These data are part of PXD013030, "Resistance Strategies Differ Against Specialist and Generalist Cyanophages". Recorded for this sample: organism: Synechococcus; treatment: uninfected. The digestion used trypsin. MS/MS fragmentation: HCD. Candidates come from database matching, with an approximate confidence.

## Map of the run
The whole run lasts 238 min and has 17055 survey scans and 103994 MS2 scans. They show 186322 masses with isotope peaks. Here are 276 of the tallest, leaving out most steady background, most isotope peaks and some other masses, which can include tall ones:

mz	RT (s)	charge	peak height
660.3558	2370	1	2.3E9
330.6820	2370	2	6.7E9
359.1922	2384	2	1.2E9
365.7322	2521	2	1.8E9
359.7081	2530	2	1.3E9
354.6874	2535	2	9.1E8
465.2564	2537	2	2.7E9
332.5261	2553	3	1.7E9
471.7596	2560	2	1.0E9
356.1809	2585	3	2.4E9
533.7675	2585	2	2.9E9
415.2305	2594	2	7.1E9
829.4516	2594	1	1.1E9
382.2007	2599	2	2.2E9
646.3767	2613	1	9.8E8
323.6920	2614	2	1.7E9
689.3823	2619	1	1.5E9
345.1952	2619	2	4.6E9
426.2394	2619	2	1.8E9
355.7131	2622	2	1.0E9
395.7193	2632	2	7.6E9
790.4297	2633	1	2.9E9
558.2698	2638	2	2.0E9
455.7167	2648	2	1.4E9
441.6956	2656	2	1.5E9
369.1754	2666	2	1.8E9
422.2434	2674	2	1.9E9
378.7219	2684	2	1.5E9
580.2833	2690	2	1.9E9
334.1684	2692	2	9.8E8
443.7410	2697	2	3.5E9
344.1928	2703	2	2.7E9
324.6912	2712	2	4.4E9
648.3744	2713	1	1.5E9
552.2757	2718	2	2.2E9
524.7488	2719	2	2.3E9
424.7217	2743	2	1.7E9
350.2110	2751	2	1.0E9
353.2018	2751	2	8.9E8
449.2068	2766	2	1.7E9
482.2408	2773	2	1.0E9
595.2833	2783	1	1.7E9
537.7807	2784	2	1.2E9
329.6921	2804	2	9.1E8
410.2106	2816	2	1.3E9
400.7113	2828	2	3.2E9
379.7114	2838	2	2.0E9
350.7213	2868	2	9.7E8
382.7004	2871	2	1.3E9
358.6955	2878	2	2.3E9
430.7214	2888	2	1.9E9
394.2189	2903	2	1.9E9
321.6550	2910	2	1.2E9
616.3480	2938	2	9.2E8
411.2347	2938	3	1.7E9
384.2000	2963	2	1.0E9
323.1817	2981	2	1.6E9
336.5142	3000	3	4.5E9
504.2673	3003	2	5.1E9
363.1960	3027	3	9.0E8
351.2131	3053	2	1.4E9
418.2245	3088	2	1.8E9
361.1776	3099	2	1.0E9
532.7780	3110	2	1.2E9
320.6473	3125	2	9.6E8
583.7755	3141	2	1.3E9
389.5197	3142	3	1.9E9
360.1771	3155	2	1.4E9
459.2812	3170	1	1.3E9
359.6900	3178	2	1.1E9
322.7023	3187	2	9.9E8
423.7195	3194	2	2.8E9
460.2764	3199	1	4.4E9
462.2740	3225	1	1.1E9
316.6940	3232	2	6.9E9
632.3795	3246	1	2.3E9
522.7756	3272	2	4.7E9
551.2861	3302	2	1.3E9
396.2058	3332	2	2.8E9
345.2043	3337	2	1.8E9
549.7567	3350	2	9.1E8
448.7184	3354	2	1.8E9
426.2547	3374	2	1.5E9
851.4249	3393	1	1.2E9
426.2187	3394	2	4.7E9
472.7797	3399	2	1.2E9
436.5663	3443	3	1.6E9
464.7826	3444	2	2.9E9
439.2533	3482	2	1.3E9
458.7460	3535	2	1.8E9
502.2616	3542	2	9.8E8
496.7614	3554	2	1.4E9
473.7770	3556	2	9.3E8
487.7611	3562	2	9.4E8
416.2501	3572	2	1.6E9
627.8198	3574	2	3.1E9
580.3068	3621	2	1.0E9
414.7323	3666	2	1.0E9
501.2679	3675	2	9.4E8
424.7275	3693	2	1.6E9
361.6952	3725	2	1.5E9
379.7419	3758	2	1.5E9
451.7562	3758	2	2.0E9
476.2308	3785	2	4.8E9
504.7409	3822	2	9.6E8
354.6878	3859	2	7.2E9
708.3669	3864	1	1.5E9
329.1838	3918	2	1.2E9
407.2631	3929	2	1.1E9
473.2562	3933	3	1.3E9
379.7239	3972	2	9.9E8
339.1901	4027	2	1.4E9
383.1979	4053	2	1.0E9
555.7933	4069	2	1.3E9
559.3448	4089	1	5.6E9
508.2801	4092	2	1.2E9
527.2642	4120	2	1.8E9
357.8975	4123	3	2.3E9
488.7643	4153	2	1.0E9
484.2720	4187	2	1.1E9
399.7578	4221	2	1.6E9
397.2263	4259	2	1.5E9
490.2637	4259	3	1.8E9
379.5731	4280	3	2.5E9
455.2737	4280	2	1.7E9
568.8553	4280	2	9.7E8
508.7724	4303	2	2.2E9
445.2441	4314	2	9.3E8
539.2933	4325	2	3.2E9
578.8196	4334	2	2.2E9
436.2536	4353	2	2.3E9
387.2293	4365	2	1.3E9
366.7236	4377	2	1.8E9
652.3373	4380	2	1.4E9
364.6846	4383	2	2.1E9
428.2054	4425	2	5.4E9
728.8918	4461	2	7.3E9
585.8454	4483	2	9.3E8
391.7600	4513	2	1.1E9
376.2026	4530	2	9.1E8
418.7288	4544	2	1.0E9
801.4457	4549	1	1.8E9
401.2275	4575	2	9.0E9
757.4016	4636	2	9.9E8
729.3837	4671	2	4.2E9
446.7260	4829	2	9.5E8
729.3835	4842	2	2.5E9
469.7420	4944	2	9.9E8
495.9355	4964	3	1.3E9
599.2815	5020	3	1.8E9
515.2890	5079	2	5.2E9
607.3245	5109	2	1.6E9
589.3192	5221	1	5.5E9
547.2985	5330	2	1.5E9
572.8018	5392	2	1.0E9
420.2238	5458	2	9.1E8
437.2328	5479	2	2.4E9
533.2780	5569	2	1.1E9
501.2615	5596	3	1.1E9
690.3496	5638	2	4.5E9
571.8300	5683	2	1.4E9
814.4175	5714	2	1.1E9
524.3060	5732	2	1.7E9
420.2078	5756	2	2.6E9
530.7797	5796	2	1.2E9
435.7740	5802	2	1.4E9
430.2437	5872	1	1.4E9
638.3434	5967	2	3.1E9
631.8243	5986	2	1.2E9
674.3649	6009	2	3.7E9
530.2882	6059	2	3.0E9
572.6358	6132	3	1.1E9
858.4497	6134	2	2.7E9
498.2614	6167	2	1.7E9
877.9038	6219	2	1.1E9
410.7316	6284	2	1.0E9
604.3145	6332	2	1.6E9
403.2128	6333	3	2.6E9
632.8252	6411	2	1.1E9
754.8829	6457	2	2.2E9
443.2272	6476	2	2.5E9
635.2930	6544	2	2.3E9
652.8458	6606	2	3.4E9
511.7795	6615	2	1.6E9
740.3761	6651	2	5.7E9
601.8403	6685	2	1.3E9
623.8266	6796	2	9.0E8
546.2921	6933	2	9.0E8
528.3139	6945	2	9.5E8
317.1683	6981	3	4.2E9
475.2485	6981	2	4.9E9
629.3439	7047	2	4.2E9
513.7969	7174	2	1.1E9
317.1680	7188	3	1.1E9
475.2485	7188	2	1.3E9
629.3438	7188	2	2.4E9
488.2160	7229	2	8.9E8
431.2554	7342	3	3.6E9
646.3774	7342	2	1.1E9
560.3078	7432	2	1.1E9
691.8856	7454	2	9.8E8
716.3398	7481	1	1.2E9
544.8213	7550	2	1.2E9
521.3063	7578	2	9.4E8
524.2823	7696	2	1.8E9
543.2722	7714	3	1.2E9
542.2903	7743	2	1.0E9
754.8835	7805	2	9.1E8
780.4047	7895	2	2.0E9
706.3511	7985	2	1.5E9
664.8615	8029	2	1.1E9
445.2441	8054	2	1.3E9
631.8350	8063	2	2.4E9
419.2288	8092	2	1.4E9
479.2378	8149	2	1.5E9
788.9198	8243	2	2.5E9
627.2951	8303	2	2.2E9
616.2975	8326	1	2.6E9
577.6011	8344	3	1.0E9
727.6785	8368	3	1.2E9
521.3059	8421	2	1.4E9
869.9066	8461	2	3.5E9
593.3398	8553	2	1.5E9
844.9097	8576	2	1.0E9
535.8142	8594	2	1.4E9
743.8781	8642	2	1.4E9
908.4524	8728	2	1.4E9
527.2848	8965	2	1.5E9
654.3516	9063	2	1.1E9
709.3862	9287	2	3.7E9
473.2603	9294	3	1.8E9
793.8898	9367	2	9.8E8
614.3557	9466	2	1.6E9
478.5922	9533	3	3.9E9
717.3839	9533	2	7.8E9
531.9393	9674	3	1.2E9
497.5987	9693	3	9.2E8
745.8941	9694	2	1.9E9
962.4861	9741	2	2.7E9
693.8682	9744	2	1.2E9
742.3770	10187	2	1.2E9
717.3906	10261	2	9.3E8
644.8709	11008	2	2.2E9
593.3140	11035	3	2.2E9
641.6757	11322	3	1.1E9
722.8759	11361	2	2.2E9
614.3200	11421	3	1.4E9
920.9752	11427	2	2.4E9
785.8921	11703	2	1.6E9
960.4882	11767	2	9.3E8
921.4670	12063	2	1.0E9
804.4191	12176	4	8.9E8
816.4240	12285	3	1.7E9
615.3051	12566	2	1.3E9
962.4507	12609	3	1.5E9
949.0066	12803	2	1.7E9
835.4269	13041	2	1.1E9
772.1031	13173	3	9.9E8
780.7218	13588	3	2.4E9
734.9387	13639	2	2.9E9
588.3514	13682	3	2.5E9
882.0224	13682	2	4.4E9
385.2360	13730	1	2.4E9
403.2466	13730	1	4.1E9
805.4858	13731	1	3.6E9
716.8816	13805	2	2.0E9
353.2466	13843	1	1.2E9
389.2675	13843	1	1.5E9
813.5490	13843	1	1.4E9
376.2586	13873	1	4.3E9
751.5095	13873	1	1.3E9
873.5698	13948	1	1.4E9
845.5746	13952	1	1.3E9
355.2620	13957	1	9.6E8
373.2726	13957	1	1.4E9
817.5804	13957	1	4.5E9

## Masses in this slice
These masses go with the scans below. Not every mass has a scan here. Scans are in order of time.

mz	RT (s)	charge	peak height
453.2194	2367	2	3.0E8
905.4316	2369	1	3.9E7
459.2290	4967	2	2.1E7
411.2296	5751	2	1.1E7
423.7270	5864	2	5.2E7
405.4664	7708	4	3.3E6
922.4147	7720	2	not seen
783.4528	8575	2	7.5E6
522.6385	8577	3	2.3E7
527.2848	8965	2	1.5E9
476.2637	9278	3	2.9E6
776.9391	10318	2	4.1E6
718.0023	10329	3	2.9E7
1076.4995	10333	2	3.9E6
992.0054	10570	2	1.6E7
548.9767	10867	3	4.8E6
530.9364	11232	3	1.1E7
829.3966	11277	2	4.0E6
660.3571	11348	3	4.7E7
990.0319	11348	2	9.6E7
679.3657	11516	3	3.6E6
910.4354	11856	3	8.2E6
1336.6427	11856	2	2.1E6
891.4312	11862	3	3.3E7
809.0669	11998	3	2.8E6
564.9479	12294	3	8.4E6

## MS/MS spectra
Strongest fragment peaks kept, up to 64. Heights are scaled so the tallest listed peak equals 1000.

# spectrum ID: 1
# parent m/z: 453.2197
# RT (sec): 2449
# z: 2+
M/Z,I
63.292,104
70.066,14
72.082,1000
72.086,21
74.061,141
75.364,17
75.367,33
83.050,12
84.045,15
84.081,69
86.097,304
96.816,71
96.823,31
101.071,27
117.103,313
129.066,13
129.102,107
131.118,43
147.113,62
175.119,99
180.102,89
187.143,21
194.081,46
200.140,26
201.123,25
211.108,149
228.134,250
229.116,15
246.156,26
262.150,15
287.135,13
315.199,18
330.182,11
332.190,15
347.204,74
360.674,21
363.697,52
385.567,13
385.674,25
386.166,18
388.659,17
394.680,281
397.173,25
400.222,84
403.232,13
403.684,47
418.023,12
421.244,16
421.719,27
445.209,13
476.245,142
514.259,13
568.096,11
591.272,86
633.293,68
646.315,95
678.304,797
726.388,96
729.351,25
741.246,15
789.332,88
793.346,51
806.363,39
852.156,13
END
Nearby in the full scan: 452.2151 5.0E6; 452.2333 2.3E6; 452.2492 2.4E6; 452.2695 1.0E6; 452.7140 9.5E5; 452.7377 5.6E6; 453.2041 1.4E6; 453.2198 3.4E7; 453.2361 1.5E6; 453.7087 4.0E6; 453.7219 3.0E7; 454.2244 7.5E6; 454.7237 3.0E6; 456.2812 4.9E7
Assignment: VQSDETAR [0.99]
Identified fragments:
y1 +R: 175.119
y2 +A: 246.156
y3 +T: 347.204
y4 +E: 476.245
y5 +D: 591.272
y6 +S: 678.304
y7 +Q: 806.363
y7++: 403.684
b2 +VQ: 228.134
y5-H2O++: 287.135
y7-NH3: 789.332
y7-H2O++: 394.680
b2-NH3: 211.108
a2: 200.140
imm V: 72.082
imm T: 74.061
imm E-H2O: 84.045
imm Q: 101.071

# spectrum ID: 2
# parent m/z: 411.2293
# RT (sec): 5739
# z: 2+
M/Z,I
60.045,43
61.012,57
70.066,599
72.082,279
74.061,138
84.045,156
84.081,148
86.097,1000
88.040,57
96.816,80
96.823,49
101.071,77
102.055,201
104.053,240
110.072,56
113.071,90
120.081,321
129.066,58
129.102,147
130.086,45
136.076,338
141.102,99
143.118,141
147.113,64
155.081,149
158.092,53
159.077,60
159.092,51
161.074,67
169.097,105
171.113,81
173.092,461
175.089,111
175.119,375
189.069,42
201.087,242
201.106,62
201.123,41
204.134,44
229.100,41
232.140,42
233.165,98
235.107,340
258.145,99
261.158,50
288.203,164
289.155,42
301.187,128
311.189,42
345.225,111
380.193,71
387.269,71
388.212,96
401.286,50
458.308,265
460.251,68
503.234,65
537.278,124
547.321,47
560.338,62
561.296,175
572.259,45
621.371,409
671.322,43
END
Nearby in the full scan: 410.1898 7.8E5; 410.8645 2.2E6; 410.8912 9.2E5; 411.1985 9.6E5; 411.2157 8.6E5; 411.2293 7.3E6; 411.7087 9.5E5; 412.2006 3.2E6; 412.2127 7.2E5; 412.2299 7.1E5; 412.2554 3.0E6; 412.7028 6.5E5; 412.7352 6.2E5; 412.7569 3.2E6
Assignment: AEYGLLR [0.80]
Identified fragments:
y1 +R: 175.119
y2 +L: 288.203
y3 +L: 401.286
y4 +G: 458.308
y5 +Y: 621.371
y5++: 311.189
b2 +AE: 201.087
y1-NH3: 158.092
a2: 173.092
imm E-H2O: 84.045
imm L/I: 86.097
imm E: 102.055
imm Y: 136.076

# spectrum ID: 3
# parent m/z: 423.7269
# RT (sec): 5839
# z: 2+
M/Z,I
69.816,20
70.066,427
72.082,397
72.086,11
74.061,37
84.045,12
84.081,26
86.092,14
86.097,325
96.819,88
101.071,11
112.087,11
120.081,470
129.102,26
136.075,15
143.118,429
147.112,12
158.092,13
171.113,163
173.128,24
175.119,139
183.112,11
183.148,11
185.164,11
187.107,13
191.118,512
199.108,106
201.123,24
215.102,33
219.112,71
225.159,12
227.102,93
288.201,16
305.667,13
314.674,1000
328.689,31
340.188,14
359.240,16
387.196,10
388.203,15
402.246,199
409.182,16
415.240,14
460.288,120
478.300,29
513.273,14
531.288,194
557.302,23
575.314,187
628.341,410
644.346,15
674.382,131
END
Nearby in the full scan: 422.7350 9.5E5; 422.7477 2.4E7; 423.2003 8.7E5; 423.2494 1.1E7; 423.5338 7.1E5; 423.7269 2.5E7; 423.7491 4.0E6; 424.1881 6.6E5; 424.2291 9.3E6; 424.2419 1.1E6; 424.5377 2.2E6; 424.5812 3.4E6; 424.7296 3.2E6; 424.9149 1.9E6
Assignment: AFPELNR [0.98]
Identified fragments:
y1 +R: 175.119
y3 +LN: 402.246
y4 +E: 531.288
y5 +P: 628.341
y5++: 314.674
b2 +AF: 219.112
y1-NH3: 158.092
y4-H2O: 513.273
y5-H2O++: 305.667
a2: 191.118
int(PE-CO): 199.108
int(PE): 227.102
int(PEL): 340.188
imm P: 70.066
imm E-H2O: 84.045
imm L/I: 86.097
imm R-NH3: 112.087
imm F: 120.081
Likely also present: GLVDTALR [z=2] - b2 171.113, y2 288.201, y3 359.240, y4 460.288, y5 575.314, y6 674.382

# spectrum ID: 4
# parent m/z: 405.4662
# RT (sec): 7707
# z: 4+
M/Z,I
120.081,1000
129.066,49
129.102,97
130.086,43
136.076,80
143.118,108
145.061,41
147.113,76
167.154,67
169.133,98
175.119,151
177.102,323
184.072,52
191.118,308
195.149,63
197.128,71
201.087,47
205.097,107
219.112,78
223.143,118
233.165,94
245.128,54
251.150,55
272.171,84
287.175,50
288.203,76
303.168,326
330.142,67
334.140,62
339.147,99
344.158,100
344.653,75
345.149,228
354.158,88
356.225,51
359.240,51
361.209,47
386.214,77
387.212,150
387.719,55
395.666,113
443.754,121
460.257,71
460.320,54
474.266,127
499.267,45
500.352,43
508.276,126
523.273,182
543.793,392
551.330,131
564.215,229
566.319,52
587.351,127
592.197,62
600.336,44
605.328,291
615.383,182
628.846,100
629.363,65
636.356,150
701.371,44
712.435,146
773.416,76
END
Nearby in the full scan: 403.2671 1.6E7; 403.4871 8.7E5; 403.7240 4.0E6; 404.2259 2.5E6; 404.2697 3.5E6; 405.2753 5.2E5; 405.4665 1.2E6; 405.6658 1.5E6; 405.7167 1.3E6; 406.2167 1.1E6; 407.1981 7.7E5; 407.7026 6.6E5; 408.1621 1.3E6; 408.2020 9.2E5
Assignment: AFGSGIAELHLHNPR [0.99]
Identified fragments:
y1 +R: 175.119
y2 +P: 272.171
y3 +N: 386.214
y4 +H: 523.273
y5 +L: 636.356
y6 +H: 773.416
y6++: 387.212
y7++ +L: 443.754
y8++ +E: 508.276
y9++ +A: 543.793
y10++ +I: 600.336
y11++ +G: 628.846
b2 +AF: 219.112
y8-H2O++: 499.267
a2: 191.118
imm F: 120.081

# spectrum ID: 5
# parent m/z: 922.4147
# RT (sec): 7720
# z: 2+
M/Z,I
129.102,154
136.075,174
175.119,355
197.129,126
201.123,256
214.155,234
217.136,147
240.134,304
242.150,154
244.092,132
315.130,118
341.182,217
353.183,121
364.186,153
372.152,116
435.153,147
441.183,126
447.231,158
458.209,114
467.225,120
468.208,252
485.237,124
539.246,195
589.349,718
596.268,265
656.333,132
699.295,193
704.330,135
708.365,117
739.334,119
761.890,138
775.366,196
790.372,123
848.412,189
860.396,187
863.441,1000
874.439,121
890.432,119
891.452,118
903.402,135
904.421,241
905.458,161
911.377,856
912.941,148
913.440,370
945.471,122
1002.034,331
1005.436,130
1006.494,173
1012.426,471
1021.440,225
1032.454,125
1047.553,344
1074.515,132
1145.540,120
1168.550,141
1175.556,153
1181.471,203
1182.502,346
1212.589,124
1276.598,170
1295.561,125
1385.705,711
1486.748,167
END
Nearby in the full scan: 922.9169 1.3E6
Assignment: unidentified

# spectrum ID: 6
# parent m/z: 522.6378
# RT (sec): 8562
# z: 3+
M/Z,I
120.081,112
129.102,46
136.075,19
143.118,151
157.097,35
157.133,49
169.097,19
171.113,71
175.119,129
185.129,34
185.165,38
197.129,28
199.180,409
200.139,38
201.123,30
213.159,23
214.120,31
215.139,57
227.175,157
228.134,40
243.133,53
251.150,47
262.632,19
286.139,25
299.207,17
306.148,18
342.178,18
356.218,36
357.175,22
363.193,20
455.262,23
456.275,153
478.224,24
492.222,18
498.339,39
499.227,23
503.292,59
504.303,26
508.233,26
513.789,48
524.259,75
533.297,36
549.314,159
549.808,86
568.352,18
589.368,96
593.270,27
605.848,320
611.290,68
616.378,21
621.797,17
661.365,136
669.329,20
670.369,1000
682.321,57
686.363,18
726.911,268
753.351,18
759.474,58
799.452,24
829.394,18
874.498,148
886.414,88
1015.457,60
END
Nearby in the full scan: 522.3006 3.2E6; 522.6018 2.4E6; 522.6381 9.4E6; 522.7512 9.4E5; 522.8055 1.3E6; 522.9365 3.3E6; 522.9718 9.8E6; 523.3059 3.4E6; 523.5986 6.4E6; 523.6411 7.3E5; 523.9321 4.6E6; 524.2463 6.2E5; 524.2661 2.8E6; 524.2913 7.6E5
Assignment: LLELADQERPLLR [0.99]
Identified fragments:
y1 +R: 175.119
y4 +PLL: 498.339
y7++ +QER: 456.275
y8++ +D: 513.789
y10++ +LA: 605.848
y11++ +E: 670.369
y12++ +L: 726.911
b2 +LL: 227.175
b3 +E: 356.218
y11-H2O++: 661.365
a2: 199.180
int(LA-CO): 157.133
int(LA): 185.129
int(LE-CO): 215.139
int(LE): 243.133
Likely also present: VGGLNLEGFASPHDR [z=3] - b2 157.097, b3 214.120, y4 524.259, y5 611.290, y6 682.321, y7 829.394, y8 886.414, y9 1015.457

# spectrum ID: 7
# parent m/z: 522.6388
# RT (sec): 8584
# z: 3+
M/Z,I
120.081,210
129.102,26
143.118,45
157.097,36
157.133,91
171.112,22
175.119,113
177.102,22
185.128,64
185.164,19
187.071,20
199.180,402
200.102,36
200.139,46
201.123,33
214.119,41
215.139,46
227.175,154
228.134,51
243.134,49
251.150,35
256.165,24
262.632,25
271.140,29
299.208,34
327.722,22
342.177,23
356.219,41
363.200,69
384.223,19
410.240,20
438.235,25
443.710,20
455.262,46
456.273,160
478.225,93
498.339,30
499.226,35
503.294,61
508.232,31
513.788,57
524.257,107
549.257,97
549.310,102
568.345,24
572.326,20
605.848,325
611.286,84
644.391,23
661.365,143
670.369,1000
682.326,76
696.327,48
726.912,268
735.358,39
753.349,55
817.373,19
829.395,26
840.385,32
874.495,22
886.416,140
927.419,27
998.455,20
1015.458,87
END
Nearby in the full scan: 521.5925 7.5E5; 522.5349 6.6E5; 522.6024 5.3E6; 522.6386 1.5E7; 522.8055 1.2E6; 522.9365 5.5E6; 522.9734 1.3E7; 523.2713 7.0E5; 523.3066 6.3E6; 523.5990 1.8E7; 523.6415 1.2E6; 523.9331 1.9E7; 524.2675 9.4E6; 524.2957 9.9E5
The same precursor as scan 6 and at about the same time. Shared peaks include that scan's b3, y1, y4, y7++, y8++, y10++, y11++ and y12++.
Assignment: LLELADQERPLLR [0.99]
Identified fragments:
y1 +R: 175.119
y4 +PLL: 498.339
y5++ +R: 327.722
y7++ +QE: 456.273
y8++ +D: 513.788
y9++ +A: 549.310
y10++ +L: 605.848
y11++ +E: 670.369
y12++ +L: 726.912
b2 +LL: 227.175
b3 +E: 356.219
y11-H2O++: 661.365
a2: 199.180
int(LA-CO): 157.133
int(LA): 185.128
int(AD): 187.071
int(LE-CO): 215.139
int(LE): 243.134
Likely also present: VGGLNLEGFASPHDR [z=3] - b2 157.097, b3 214.119, y4 524.257, y5 611.286, y6 682.326, y7 829.395, y8 886.416, y9 1015.458

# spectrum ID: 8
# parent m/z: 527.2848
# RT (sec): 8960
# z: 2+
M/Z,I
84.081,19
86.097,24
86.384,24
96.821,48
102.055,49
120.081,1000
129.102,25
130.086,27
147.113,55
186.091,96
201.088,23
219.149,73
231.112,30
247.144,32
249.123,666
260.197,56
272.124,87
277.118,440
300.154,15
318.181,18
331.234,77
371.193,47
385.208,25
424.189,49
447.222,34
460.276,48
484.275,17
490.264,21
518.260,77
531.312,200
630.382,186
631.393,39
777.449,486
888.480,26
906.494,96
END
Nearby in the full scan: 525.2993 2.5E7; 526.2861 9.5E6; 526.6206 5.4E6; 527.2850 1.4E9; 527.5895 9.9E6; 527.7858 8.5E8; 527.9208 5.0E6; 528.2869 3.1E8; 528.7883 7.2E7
Assignment: FEFVAEAIK [0.99]
Identified fragments:
y1 +K: 147.113
y2 +I: 260.197
y3 +A: 331.234
y4 +E: 460.276
y5 +A: 531.312
y6 +V: 630.382
y7 +F: 777.449
y8 +E: 906.494
b2 +FE: 277.118
b3 +F: 424.189
y1-H2O: 129.102
y1-NH3: 130.086
y8-H2O: 888.480
a2: 249.123
int(AE): 201.088
int(FV-CO): 219.149
int(FV): 247.144
int(AEA): 272.124
int(VAE): 300.154
int(FVA): 318.181
int(VAEA): 371.193
int(AEAI): 385.208
int(EFVA): 447.222
imm K-NH3: 84.081
imm L/I: 86.097
imm E: 102.055
imm F: 120.081

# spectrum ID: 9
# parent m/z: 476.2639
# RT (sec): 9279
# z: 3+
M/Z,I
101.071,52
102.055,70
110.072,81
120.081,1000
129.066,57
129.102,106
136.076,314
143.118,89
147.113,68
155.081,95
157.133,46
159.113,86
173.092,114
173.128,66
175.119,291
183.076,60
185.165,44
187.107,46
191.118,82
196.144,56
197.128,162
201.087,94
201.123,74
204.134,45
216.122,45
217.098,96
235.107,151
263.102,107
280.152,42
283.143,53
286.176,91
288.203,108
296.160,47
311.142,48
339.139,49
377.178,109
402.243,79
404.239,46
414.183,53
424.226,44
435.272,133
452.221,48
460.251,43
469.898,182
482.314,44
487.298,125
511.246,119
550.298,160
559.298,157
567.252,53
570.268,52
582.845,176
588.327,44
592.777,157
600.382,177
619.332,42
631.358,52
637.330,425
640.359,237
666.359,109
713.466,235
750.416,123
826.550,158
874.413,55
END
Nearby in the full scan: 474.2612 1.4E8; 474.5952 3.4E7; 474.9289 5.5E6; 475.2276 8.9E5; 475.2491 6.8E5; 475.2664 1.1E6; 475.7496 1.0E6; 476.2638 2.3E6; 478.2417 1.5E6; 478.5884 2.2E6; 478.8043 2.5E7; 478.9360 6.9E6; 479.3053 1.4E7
Assignment: FDGSGHLLLAQLR [0.99]
Identified fragments:
y1 +R: 175.119
y2 +L: 288.203
y4 +AQ: 487.298
y5 +L: 600.382
y6 +L: 713.466
y7 +L: 826.550
y11++: 582.845
y12++ +D: 640.359
b2 +FD: 263.102
y12-H2O++: 631.358
a2: 235.107
int(GSGH): 339.139
imm Q: 101.071
imm H: 110.072
imm F: 120.081

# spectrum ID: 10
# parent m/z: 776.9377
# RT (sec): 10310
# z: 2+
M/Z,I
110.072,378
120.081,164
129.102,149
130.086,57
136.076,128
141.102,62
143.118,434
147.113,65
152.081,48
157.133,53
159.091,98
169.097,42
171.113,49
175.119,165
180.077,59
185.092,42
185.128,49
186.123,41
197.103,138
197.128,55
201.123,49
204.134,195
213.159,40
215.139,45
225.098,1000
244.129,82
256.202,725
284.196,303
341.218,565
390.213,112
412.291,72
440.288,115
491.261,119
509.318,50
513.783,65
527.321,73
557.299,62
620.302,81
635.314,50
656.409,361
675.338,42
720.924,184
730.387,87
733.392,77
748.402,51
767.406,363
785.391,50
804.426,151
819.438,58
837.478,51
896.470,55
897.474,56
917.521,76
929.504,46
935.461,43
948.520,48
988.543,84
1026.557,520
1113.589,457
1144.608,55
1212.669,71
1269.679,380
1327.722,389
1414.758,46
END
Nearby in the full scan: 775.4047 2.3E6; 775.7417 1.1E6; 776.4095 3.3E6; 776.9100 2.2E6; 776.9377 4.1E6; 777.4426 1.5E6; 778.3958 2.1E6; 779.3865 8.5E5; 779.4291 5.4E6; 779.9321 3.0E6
Assignment: [+57.0215]-LLGVSPSADPASILR [0.80]
Identified fragments:
y1 +R: 175.119
y6: 656.409
y9 +SAD: 929.504
y10 +P: 1026.557
y10++: 513.783
y11 +S: 1113.589
y11++: 557.299
y12 +V: 1212.669
y13 +G: 1269.679
b1 +[+57.0215]-L: 171.113
b2 +L: 284.196
b3 +G: 341.218
b4 +V: 440.288
b5 +S: 527.321
b9: 897.474
a1: 143.118
a2: 256.202
a4: 412.291
int(PA-CO): 141.102
int(PA): 169.097
int(SP): 185.092
int(SI): 201.123
int(GVS): 244.129

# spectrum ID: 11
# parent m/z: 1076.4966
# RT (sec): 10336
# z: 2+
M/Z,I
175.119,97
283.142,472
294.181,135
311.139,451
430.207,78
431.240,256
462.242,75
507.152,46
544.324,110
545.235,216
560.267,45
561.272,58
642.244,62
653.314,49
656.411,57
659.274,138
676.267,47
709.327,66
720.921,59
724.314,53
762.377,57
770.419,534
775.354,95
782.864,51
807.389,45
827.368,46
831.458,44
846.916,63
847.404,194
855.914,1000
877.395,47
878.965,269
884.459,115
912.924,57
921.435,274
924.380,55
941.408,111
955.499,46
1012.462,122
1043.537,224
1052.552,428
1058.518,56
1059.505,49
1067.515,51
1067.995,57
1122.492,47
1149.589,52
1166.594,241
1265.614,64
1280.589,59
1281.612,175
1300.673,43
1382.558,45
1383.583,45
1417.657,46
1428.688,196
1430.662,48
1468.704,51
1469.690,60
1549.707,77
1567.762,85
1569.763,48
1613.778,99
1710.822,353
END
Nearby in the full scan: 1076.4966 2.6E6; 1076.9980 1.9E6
Assignment: YFMPGQFDNPANPEIHFK [0.99]
Identified fragments:
y2 +FK: 294.181
y3 +H: 431.240
y4 +I: 544.324
y6 +PE: 770.419
y7 +N: 884.459
y8 +A: 955.499
y9 +P: 1052.552
y10 +N: 1166.594
y11 +D: 1281.612
y12 +F: 1428.688
y14 +GQ: 1613.778
y14++: 807.389
y15 +P: 1710.822
y15++: 855.914
y16++ +M: 921.435
b2 +YF: 311.139
b6: 724.314
y15-H2O++: 846.916
y15-NH3++: 847.404
y16-NH3++: 912.924
a2: 283.142
precursor-NH3++: 1067.995
int(PGQF): 430.207
int(PGQFD): 545.235
int(PGQFDN): 659.274

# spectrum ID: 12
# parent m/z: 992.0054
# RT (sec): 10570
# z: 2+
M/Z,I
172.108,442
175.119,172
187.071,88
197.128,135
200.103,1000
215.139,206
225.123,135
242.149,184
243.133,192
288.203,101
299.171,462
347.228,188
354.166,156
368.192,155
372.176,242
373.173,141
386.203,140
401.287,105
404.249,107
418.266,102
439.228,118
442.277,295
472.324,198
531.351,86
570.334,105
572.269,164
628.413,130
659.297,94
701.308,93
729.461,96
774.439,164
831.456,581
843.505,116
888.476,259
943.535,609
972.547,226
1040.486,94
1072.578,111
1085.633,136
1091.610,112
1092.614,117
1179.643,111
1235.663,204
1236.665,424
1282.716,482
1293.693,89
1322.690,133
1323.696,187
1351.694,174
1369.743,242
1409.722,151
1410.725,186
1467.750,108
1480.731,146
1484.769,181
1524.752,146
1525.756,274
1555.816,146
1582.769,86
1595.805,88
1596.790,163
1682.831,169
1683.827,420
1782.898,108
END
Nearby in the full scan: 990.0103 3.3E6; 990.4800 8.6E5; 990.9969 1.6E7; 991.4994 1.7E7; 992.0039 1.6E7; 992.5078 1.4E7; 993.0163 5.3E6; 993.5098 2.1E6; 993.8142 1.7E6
Assignment: GELQADSPLEPYLQPAVR [0.90]
Identified fragments:
y1 +R: 175.119
y4 +PAV: 442.277
y5 +Q: 570.334
y8 +PYL: 943.535
y9 +E: 1072.578
y11 +PL: 1282.716
y12 +S: 1369.743
y13 +D: 1484.769
y14 +A: 1555.816
b2 +GE: 187.071
b7: 701.308
b10 +PLE: 1040.486
y13-NH3: 1467.750

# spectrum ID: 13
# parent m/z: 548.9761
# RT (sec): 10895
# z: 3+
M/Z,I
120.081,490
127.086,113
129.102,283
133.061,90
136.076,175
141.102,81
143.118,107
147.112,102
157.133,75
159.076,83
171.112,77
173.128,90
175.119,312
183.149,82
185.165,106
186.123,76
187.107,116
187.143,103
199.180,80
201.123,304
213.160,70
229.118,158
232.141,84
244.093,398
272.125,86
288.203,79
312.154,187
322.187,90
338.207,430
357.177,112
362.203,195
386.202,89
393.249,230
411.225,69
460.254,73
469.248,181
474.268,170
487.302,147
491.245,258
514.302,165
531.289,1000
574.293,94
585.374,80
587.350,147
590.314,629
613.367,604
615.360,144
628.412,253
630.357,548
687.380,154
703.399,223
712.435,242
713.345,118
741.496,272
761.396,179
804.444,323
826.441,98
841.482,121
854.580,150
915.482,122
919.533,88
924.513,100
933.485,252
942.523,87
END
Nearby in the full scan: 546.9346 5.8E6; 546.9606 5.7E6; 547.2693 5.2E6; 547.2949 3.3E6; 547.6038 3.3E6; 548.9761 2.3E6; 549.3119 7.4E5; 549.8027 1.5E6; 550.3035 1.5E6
Assignment: KVSAAGVVETLVESGAK [0.99]
Identified fragments:
y1 +K: 147.112
y4 +SGA: 362.203
y5 +E: 491.245
y6 +V: 590.314
y7 +L: 703.399
y8 +T: 804.444
y9 +E: 933.485
b6: 514.302
b7 +V: 613.367
b8 +V: 712.435
b9 +E: 841.482
b10 +T: 942.523
y1-H2O: 129.102
y2-NH3: 201.123
y9-H2O: 915.482
b10-H2O: 924.513
a7: 585.374

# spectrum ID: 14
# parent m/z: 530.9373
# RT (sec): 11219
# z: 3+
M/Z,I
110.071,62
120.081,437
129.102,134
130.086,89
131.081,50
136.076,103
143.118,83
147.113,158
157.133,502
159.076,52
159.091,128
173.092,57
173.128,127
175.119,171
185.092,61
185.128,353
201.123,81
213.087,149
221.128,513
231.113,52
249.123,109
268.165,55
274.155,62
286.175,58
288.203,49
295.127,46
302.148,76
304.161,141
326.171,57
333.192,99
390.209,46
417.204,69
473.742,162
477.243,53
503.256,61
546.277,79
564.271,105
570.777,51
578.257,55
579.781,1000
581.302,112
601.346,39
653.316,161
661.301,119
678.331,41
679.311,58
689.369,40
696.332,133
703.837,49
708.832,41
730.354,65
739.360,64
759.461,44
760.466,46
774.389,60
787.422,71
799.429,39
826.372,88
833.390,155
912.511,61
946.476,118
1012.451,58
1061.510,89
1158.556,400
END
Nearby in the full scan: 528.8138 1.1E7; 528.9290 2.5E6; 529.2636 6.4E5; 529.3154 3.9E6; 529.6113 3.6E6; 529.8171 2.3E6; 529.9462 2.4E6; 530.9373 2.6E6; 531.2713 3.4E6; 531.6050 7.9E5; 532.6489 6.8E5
Assignment: LATFPDLHDTFWK [0.99]
Identified fragments:
y1 +K: 147.113
y2 +W: 333.192
y4 +TF: 581.302
y5 +D: 696.332
y6 +H: 833.390
y6++: 417.204
y7 +L: 946.476
y7++: 473.742
y8 +D: 1061.510
y9 +P: 1158.556
y9++: 579.781
y10++ +F: 653.316
y11++ +T: 703.837
y12++ +A: 739.360
b2 +LA: 185.128
b3 +T: 286.175
y1-H2O: 129.102
y1-NH3: 130.086
y5-H2O: 678.331
y5-NH3: 679.311
y9-H2O++: 570.777
y12-H2O++: 730.354
b3-H2O: 268.165
a2: 157.133
int(AT): 173.092
int(PD-CO): 185.092
int(PD): 213.087
int(TF-CO): 221.128
int(TF-H2O): 231.113
int(TF): 249.123
int(PDL): 326.171
int(PDLHD): 578.257
imm H: 110.071
imm F: 120.081
imm W: 159.091

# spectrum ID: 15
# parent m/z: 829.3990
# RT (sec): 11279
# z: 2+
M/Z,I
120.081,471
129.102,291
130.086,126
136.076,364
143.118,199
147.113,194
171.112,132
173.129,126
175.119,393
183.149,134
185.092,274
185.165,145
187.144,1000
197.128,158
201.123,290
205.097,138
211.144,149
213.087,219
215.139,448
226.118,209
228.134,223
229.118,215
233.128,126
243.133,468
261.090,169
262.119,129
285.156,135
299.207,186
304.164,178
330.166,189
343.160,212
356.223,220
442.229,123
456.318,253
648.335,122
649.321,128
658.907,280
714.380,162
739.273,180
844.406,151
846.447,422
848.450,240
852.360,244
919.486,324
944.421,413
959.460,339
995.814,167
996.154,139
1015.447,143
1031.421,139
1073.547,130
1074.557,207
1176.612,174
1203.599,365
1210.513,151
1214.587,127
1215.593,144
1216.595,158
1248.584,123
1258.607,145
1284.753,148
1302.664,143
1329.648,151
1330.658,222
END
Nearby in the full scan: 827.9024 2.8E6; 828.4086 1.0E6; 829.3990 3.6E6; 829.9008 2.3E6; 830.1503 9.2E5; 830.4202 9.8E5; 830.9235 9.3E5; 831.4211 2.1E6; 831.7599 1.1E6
Assignment: not identified

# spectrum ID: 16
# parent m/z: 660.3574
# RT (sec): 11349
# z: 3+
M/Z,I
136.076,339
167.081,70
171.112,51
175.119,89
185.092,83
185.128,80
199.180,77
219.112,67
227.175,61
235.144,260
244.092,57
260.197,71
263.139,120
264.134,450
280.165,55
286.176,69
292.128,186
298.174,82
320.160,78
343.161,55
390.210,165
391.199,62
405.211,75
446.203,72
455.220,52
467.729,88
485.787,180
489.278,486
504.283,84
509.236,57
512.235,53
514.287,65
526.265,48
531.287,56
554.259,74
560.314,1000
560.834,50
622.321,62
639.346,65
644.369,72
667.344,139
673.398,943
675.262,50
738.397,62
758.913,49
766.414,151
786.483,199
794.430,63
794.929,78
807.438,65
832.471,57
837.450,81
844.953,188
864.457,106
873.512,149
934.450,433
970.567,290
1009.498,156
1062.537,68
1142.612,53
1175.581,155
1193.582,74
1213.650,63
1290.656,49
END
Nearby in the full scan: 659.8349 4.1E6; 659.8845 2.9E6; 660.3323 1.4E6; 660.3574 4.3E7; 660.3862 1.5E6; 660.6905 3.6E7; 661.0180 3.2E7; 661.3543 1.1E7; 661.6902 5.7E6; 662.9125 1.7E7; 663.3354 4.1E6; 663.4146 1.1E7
Assignment: YVGYALVAGDPSILAVNTR [0.99]
Identified fragments:
y1 +R: 175.119
y3 +NT: 390.210
y4 +V: 489.278
y5 +A: 560.314
y6 +L: 673.398
y7 +I: 786.483
y8 +S: 873.512
y9 +P: 970.567
y9++: 485.787
y11 +GD: 1142.612
y12 +A: 1213.650
b2 +YV: 263.139
b3 +G: 320.160
b5 +YA: 554.259
b6 +L: 667.344
b7 +V: 766.414
b8 +A: 837.450
b10 +GD: 1009.498
b12 +PS: 1193.582
b12-H2O: 1175.581
a2: 235.144
a5: 526.265
a6: 639.346
int(PS-H2O): 167.081
int(VA): 171.112
int(PS): 185.092
int(AL): 185.128
int(IL-CO): 199.180
int(IL): 227.175
int(AGD): 244.092
int(PSI-H2O): 280.165
int(GYA): 292.128
int(PSI): 298.174
int(VAGD): 343.161
int(VGYA): 391.199
int(GYAL): 405.211
imm Y: 136.076

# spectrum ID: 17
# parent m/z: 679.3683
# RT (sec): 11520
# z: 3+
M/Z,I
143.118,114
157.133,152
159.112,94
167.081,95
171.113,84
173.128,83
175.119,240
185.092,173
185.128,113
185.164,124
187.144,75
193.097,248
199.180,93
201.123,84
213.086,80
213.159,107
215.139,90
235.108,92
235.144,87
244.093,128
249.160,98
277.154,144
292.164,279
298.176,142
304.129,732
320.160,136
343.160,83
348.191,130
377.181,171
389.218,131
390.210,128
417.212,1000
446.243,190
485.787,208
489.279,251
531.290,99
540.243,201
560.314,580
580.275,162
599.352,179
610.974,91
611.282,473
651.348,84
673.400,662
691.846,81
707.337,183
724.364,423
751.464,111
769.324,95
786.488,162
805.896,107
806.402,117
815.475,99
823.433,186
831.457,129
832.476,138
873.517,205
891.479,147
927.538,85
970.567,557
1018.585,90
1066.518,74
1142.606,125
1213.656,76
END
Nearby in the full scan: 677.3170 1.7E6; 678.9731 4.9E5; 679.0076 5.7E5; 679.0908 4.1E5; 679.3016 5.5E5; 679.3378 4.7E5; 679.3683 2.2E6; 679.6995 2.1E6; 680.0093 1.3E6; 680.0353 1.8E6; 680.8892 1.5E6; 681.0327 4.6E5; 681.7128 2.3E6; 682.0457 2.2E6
Compared with scan 16, the neutral mass is about 57.03 Da heavier. Shared peaks include scan 16's y5, y6, y7, y8, y9, y9++, y11 and y12. Shifted by that mass: that scan's b5 to 611.282, b6 to 724.364, b7 to 823.433, b10 to 1066.518.
Assignment: [+57.0215]-YVGYALVAGDPSILAVNTR [0.70]
Identified fragments:
y1 +R: 175.119
y3 +NT: 390.210
y4 +V: 489.279
y5 +A: 560.314
y6 +L: 673.400
y7 +I: 786.488
y8 +S: 873.517
y9 +P: 970.567
y9++: 485.787
y11 +GD: 1142.606
y12 +A: 1213.656
b2 +[+57.0215]-YV: 320.160
b3 +G: 377.181
b4 +Y: 540.243
b5 +A: 611.282
b6 +L: 724.364
b7 +V: 823.433
b10 +AGD: 1066.518
a1: 193.097
a2: 292.164
int(VA-CO): 143.118
int(AL-CO): 157.133
int(PS-H2O): 167.081
int(VA): 171.113
int(SI-CO): 173.128
int(PS): 185.092
int(AL): 185.128
int(LV-CO): 185.164
int(SI): 201.123
int(DP): 213.086
int(LV): 213.159
int(YA): 235.108
int(AGD): 244.093
int(PSI): 298.176
int(VAGD): 343.160
int(YAL): 348.191

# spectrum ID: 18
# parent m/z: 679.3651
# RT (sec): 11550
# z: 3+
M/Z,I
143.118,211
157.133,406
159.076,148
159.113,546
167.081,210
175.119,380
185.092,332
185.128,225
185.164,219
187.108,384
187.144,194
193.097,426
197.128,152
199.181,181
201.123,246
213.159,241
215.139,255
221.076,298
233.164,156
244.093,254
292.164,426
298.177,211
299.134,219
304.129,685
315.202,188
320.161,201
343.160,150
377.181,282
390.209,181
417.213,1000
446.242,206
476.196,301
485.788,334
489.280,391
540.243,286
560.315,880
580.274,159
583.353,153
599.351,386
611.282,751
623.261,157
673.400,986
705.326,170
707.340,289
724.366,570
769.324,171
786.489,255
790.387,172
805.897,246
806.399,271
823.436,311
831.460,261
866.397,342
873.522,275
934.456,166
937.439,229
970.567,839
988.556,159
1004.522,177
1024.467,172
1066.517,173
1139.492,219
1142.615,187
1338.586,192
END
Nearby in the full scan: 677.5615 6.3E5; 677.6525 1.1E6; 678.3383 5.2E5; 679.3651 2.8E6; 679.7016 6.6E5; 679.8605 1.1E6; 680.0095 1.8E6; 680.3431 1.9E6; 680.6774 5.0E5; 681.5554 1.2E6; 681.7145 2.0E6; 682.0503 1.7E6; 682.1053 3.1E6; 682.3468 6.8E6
Against scan 16, the neutral mass is about 57.02 Da heavier. Shared peaks include scan 16's y4, y5, y6, y7, y8, y9, y9++ and y11. Moved by the same mass: that scan's b2 to 320.161, b3 to 377.181, b5 to 611.282, b6 to 724.366, b7 to 823.436.
Assignment: [+57.0215]-YVGYALVAGDPSILAVNTR [0.65]
Identified fragments:
y1 +R: 175.119
y3 +NT: 390.209
y4 +V: 489.280
y5 +A: 560.315
y6 +L: 673.400
y7 +I: 786.489
y8 +S: 873.522
y9 +P: 970.567
y9++: 485.788
y11 +GD: 1142.615
b2 +[+57.0215]-YV: 320.161
b3 +G: 377.181
b4 +Y: 540.243
b5 +A: 611.282
b6 +L: 724.366
b7 +V: 823.436
b10 +AGD: 1066.517
a1: 193.097
a2: 292.164
int(AL-CO): 157.133
int(PS-H2O): 167.081
int(PS): 185.092
int(AL): 185.128
int(LV-CO): 185.164
int(SI): 201.123
int(LV): 213.159
int(AGD): 244.093
int(PSI): 298.177
int(VAGD): 343.160

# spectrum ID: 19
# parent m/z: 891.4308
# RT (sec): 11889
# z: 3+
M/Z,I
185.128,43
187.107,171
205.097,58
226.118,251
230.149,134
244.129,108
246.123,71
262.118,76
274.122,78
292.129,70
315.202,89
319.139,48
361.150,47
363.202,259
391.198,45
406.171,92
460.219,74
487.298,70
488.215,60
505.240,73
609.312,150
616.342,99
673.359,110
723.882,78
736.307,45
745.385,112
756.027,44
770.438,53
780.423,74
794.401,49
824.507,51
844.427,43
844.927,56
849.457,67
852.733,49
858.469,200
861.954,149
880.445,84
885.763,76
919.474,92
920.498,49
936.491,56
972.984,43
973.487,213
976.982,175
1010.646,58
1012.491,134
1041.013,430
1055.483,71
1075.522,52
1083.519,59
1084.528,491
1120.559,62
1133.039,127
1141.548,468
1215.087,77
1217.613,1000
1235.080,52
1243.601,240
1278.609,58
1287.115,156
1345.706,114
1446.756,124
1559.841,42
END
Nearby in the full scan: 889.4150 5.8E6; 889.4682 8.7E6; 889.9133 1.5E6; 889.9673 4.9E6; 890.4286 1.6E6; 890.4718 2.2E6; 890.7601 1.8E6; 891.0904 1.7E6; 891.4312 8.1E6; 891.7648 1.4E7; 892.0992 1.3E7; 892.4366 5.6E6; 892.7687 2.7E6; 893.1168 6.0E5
Assignment: VSGFNSGADDYLTKPFDLEELQAR [0.99]
Identified fragments:
y4: 487.298
y5 +E: 616.342
y6 +E: 745.385
y7 +L: 858.469
y8 +D: 973.487
y9 +F: 1120.559
y10 +P: 1217.613
y10++: 609.312
y11 +K: 1345.706
y11++: 673.359
y12 +T: 1446.756
y12++: 723.882
y13 +L: 1559.841
y13++: 780.423
y14++ +Y: 861.954
y15++ +D: 919.474
y16++ +D: 976.982
y18++ +GA: 1041.013
y19++ +S: 1084.528
y20++ +N: 1141.548
y21++ +F: 1215.087
y22++ +G: 1243.601
y23++ +S: 1287.115
b2 +VS: 187.107
b3 +G: 244.129
b4 +F: 391.198
b5 +N: 505.240
y19-H2O++: 1075.522
y20-NH3++: 1133.039
y22-NH3++: 1235.080
b3-H2O: 226.118
b5-NH3: 488.215
a4: 363.202
precursor-NH3+++: 885.763
int(GF): 205.097
int(TK): 230.149
int(FN): 262.118
int(SGF): 292.129
int(GFN): 319.139
int(SGFN): 406.171

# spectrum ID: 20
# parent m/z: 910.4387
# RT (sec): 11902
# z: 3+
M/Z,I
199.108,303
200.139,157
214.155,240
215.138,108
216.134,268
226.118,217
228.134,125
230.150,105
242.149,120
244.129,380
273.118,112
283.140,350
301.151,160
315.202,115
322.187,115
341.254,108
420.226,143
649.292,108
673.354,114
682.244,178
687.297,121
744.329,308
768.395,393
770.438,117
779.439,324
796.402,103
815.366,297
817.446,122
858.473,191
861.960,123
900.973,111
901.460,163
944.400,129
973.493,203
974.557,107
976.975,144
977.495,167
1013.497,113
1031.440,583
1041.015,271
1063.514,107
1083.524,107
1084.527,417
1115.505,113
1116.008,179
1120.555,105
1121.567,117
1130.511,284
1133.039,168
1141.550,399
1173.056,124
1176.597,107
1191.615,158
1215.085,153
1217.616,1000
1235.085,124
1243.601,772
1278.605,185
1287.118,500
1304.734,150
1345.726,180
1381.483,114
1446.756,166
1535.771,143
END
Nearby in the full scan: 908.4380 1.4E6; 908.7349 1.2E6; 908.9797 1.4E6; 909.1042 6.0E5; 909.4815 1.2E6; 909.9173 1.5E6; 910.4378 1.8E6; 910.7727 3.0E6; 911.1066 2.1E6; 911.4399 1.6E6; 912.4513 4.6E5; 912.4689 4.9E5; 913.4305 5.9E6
Compared with scan 19, this peptide measures about 57.02 Da heavier. Recurring here: scan 19's y14++, y16++, y18++, y19++, y20++, y21++, y22++ and y23++. Moved by the same mass: scan 19's b2 to 244.129, b3 to 301.151.
Assignment: [+57.0215]-VSGFNSGADDYLTKPFDLEELQAR [0.80]
Identified fragments:
y7: 858.473
y8 +D: 973.493
y9 +F: 1120.555
y10 +P: 1217.616
y11 +K: 1345.726
y11++: 673.354
y12 +T: 1446.756
y14++ +YL: 861.960
y16++ +DD: 976.975
y18++ +GA: 1041.015
y19++ +S: 1084.527
y20++ +N: 1141.550
y21++ +F: 1215.085
y22++ +G: 1243.601
y23++ +S: 1287.118
b2 +[+57.0215]-VS: 244.129
b3 +G: 301.151
b6 +FNS: 649.292
y20-NH3++: 1133.039
y22-NH3++: 1235.085
y23-NH3++: 1278.605
b2-H2O: 226.118
b3-H2O: 283.140
a2: 216.134
int(LQ-CO): 214.155
int(LT): 215.138
int(TK): 230.150
int(LQ): 242.149
y9 iso1: 1121.567

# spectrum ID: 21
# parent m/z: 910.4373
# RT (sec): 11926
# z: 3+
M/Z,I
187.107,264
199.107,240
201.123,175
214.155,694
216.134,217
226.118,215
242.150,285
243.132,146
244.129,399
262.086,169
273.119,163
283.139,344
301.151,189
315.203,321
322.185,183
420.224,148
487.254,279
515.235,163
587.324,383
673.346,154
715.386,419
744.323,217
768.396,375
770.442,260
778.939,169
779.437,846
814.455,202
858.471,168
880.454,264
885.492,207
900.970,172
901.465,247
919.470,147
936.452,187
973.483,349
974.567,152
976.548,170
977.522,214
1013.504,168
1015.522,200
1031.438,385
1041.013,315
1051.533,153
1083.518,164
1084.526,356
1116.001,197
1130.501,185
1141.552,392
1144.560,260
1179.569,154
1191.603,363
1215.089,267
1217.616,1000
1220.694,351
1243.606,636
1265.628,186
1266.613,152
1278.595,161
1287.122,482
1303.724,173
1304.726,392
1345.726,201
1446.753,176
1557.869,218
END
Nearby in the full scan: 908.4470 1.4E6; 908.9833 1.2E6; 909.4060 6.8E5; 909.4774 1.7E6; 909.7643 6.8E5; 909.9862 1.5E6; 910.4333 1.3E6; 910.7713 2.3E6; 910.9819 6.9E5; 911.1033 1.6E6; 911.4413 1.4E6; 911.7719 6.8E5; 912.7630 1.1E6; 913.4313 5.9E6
Against scan 19, this peptide measures about 57.02 Da heavier. The peaks in common include scan 19's y12, y15++, y18++, y19++, y20++, y21++, y22++ and y23++. Moved by the same mass: scan 19's b2 to 244.129, b3 to 301.151.
Assignment: [+57.0215]-VSGFNSGADDYLTKPFDLEELQAR [0.80]
Identified fragments:
y7: 858.471
y8 +D: 973.483
y8++: 487.254
y10 +PF: 1217.616
y11 +K: 1345.726
y11++: 673.346
y12 +T: 1446.753
y15++ +DYL: 919.470
y18++ +GAD: 1041.013
y19++ +S: 1084.526
y20++ +N: 1141.552
y21++ +F: 1215.089
y22++ +G: 1243.606
y23++ +S: 1287.122
b2 +[+57.0215]-VS: 244.129
b3 +G: 301.151
y23-NH3++: 1278.595
b2-H2O: 226.118
b3-H2O: 283.139
a2: 216.134

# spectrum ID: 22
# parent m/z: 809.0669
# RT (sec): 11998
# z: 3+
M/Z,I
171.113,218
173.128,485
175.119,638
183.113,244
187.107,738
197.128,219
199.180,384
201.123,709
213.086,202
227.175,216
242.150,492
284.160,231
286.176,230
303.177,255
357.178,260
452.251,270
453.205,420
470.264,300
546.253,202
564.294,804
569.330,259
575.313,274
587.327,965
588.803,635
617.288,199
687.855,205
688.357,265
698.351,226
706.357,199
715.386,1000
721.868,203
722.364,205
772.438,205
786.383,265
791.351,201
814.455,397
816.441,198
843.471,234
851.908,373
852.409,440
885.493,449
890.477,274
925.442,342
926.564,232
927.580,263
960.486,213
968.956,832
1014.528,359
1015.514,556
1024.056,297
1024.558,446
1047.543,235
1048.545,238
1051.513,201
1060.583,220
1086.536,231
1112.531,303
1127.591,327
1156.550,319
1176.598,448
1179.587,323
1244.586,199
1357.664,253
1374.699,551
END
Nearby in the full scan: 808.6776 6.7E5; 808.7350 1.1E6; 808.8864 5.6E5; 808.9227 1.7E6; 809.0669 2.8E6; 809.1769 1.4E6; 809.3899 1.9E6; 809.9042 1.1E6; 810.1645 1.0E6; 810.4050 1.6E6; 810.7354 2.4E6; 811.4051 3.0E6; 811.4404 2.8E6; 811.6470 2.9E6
Assignment: ISSSISFMESIDPVDLDGAERR picked at isotope +1 [0.90]
Identified fragments:
y1 +R: 175.119
y7: 816.441
y10 +PVD: 1127.591
y10++: 564.294
y13++ +SID: 721.868
y14++ +E: 786.383
y15++ +M: 851.908
y16++ +F: 925.442
y17++ +S: 968.956
y20++ +SSI: 1112.531
b2 +IS: 201.123
b6: 575.313
b7 +F: 722.364
b2-H2O: 183.113
b4-H2O: 357.178
b5-H2O: 470.264
a2: 173.128
y15++ iso1: 852.409

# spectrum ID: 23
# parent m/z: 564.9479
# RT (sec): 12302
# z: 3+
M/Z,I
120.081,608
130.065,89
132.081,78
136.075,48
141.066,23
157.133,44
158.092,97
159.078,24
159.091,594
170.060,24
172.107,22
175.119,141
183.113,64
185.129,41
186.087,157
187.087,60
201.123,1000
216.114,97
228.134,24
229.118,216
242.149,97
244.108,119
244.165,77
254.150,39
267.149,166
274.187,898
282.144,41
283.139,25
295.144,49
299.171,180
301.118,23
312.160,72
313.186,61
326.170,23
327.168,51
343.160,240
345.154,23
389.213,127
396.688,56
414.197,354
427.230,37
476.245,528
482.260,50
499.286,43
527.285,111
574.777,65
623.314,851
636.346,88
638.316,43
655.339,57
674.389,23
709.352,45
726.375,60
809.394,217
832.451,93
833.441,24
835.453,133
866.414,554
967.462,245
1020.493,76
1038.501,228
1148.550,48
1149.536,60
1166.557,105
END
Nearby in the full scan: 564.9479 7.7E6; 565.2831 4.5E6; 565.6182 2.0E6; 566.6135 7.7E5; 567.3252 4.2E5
Assignment: DLNAIQATGWFSDVR [0.99]
Identified fragments:
y1 +R: 175.119
y2 +V: 274.187
y3 +D: 389.213
y4 +S: 476.245
y5 +F: 623.314
y5++: 312.160
y6 +W: 809.394
y7 +G: 866.414
y8 +T: 967.462
y9 +A: 1038.501
y10 +Q: 1166.557
b2 +DL: 229.118
b3 +N: 343.160
b4 +A: 414.197
b5 +I: 527.285
b6 +Q: 655.339
b7 +A: 726.375
y1-NH3: 158.092
y6-NH3++: 396.688
y9-H2O: 1020.493
y10-H2O: 1148.550
y10-NH3: 1149.536
y10-H2O++: 574.777
b6-NH3: 638.316
b7-NH3: 709.352
a2: 201.123
a5: 499.286
int(TG-H2O): 141.066
int(AI-CO): 157.133
int(TG): 159.078
int(AI): 185.129
int(NA): 186.087
int(GW-CO): 216.114
int(LN): 228.134
int(IQ): 242.149
int(GW): 244.108
int(LNA): 299.171
int(AIQ): 313.186
int(TGW): 345.154
int(NAIQ): 427.230
imm F: 120.081
imm W: 159.091

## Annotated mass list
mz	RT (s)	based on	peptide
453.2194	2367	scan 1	VQSDETAR
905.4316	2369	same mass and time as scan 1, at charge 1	VQSDETAR
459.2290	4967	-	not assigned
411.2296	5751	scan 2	AEYGLLR (uncertain)
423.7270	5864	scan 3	AFPELNR
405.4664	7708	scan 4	AFGSGIAELHLHNPR
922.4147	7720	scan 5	not assigned
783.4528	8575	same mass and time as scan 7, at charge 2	LLELADQERPLLR
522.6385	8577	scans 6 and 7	LLELADQERPLLR
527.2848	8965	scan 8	FEFVAEAIK
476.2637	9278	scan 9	FDGSGHLLLAQLR
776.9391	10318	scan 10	[+57.0215]-LLGVSPSADPASILR (uncertain)
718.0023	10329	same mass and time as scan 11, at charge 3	YFMPGQFDNPANPEIHFK
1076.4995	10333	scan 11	YFMPGQFDNPANPEIHFK
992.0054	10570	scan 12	GELQADSPLEPYLQPAVR
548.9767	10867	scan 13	KVSAAGVVETLVESGAK
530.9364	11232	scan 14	LATFPDLHDTFWK
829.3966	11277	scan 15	not assigned
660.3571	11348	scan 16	YVGYALVAGDPSILAVNTR
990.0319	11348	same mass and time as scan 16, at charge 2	YVGYALVAGDPSILAVNTR
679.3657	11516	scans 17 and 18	[+57.0215]-YVGYALVAGDPSILAVNTR (uncertain)
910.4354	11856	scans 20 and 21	[+57.0215]-VSGFNSGADDYLTKPFDLEELQAR (uncertain)
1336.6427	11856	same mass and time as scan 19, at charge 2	VSGFNSGADDYLTKPFDLEELQAR
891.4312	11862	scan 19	VSGFNSGADDYLTKPFDLEELQAR
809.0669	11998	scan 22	ISSSISFMESIDPVDLDGAERR picked at isotope +1
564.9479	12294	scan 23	DLNAIQATGWFSDVR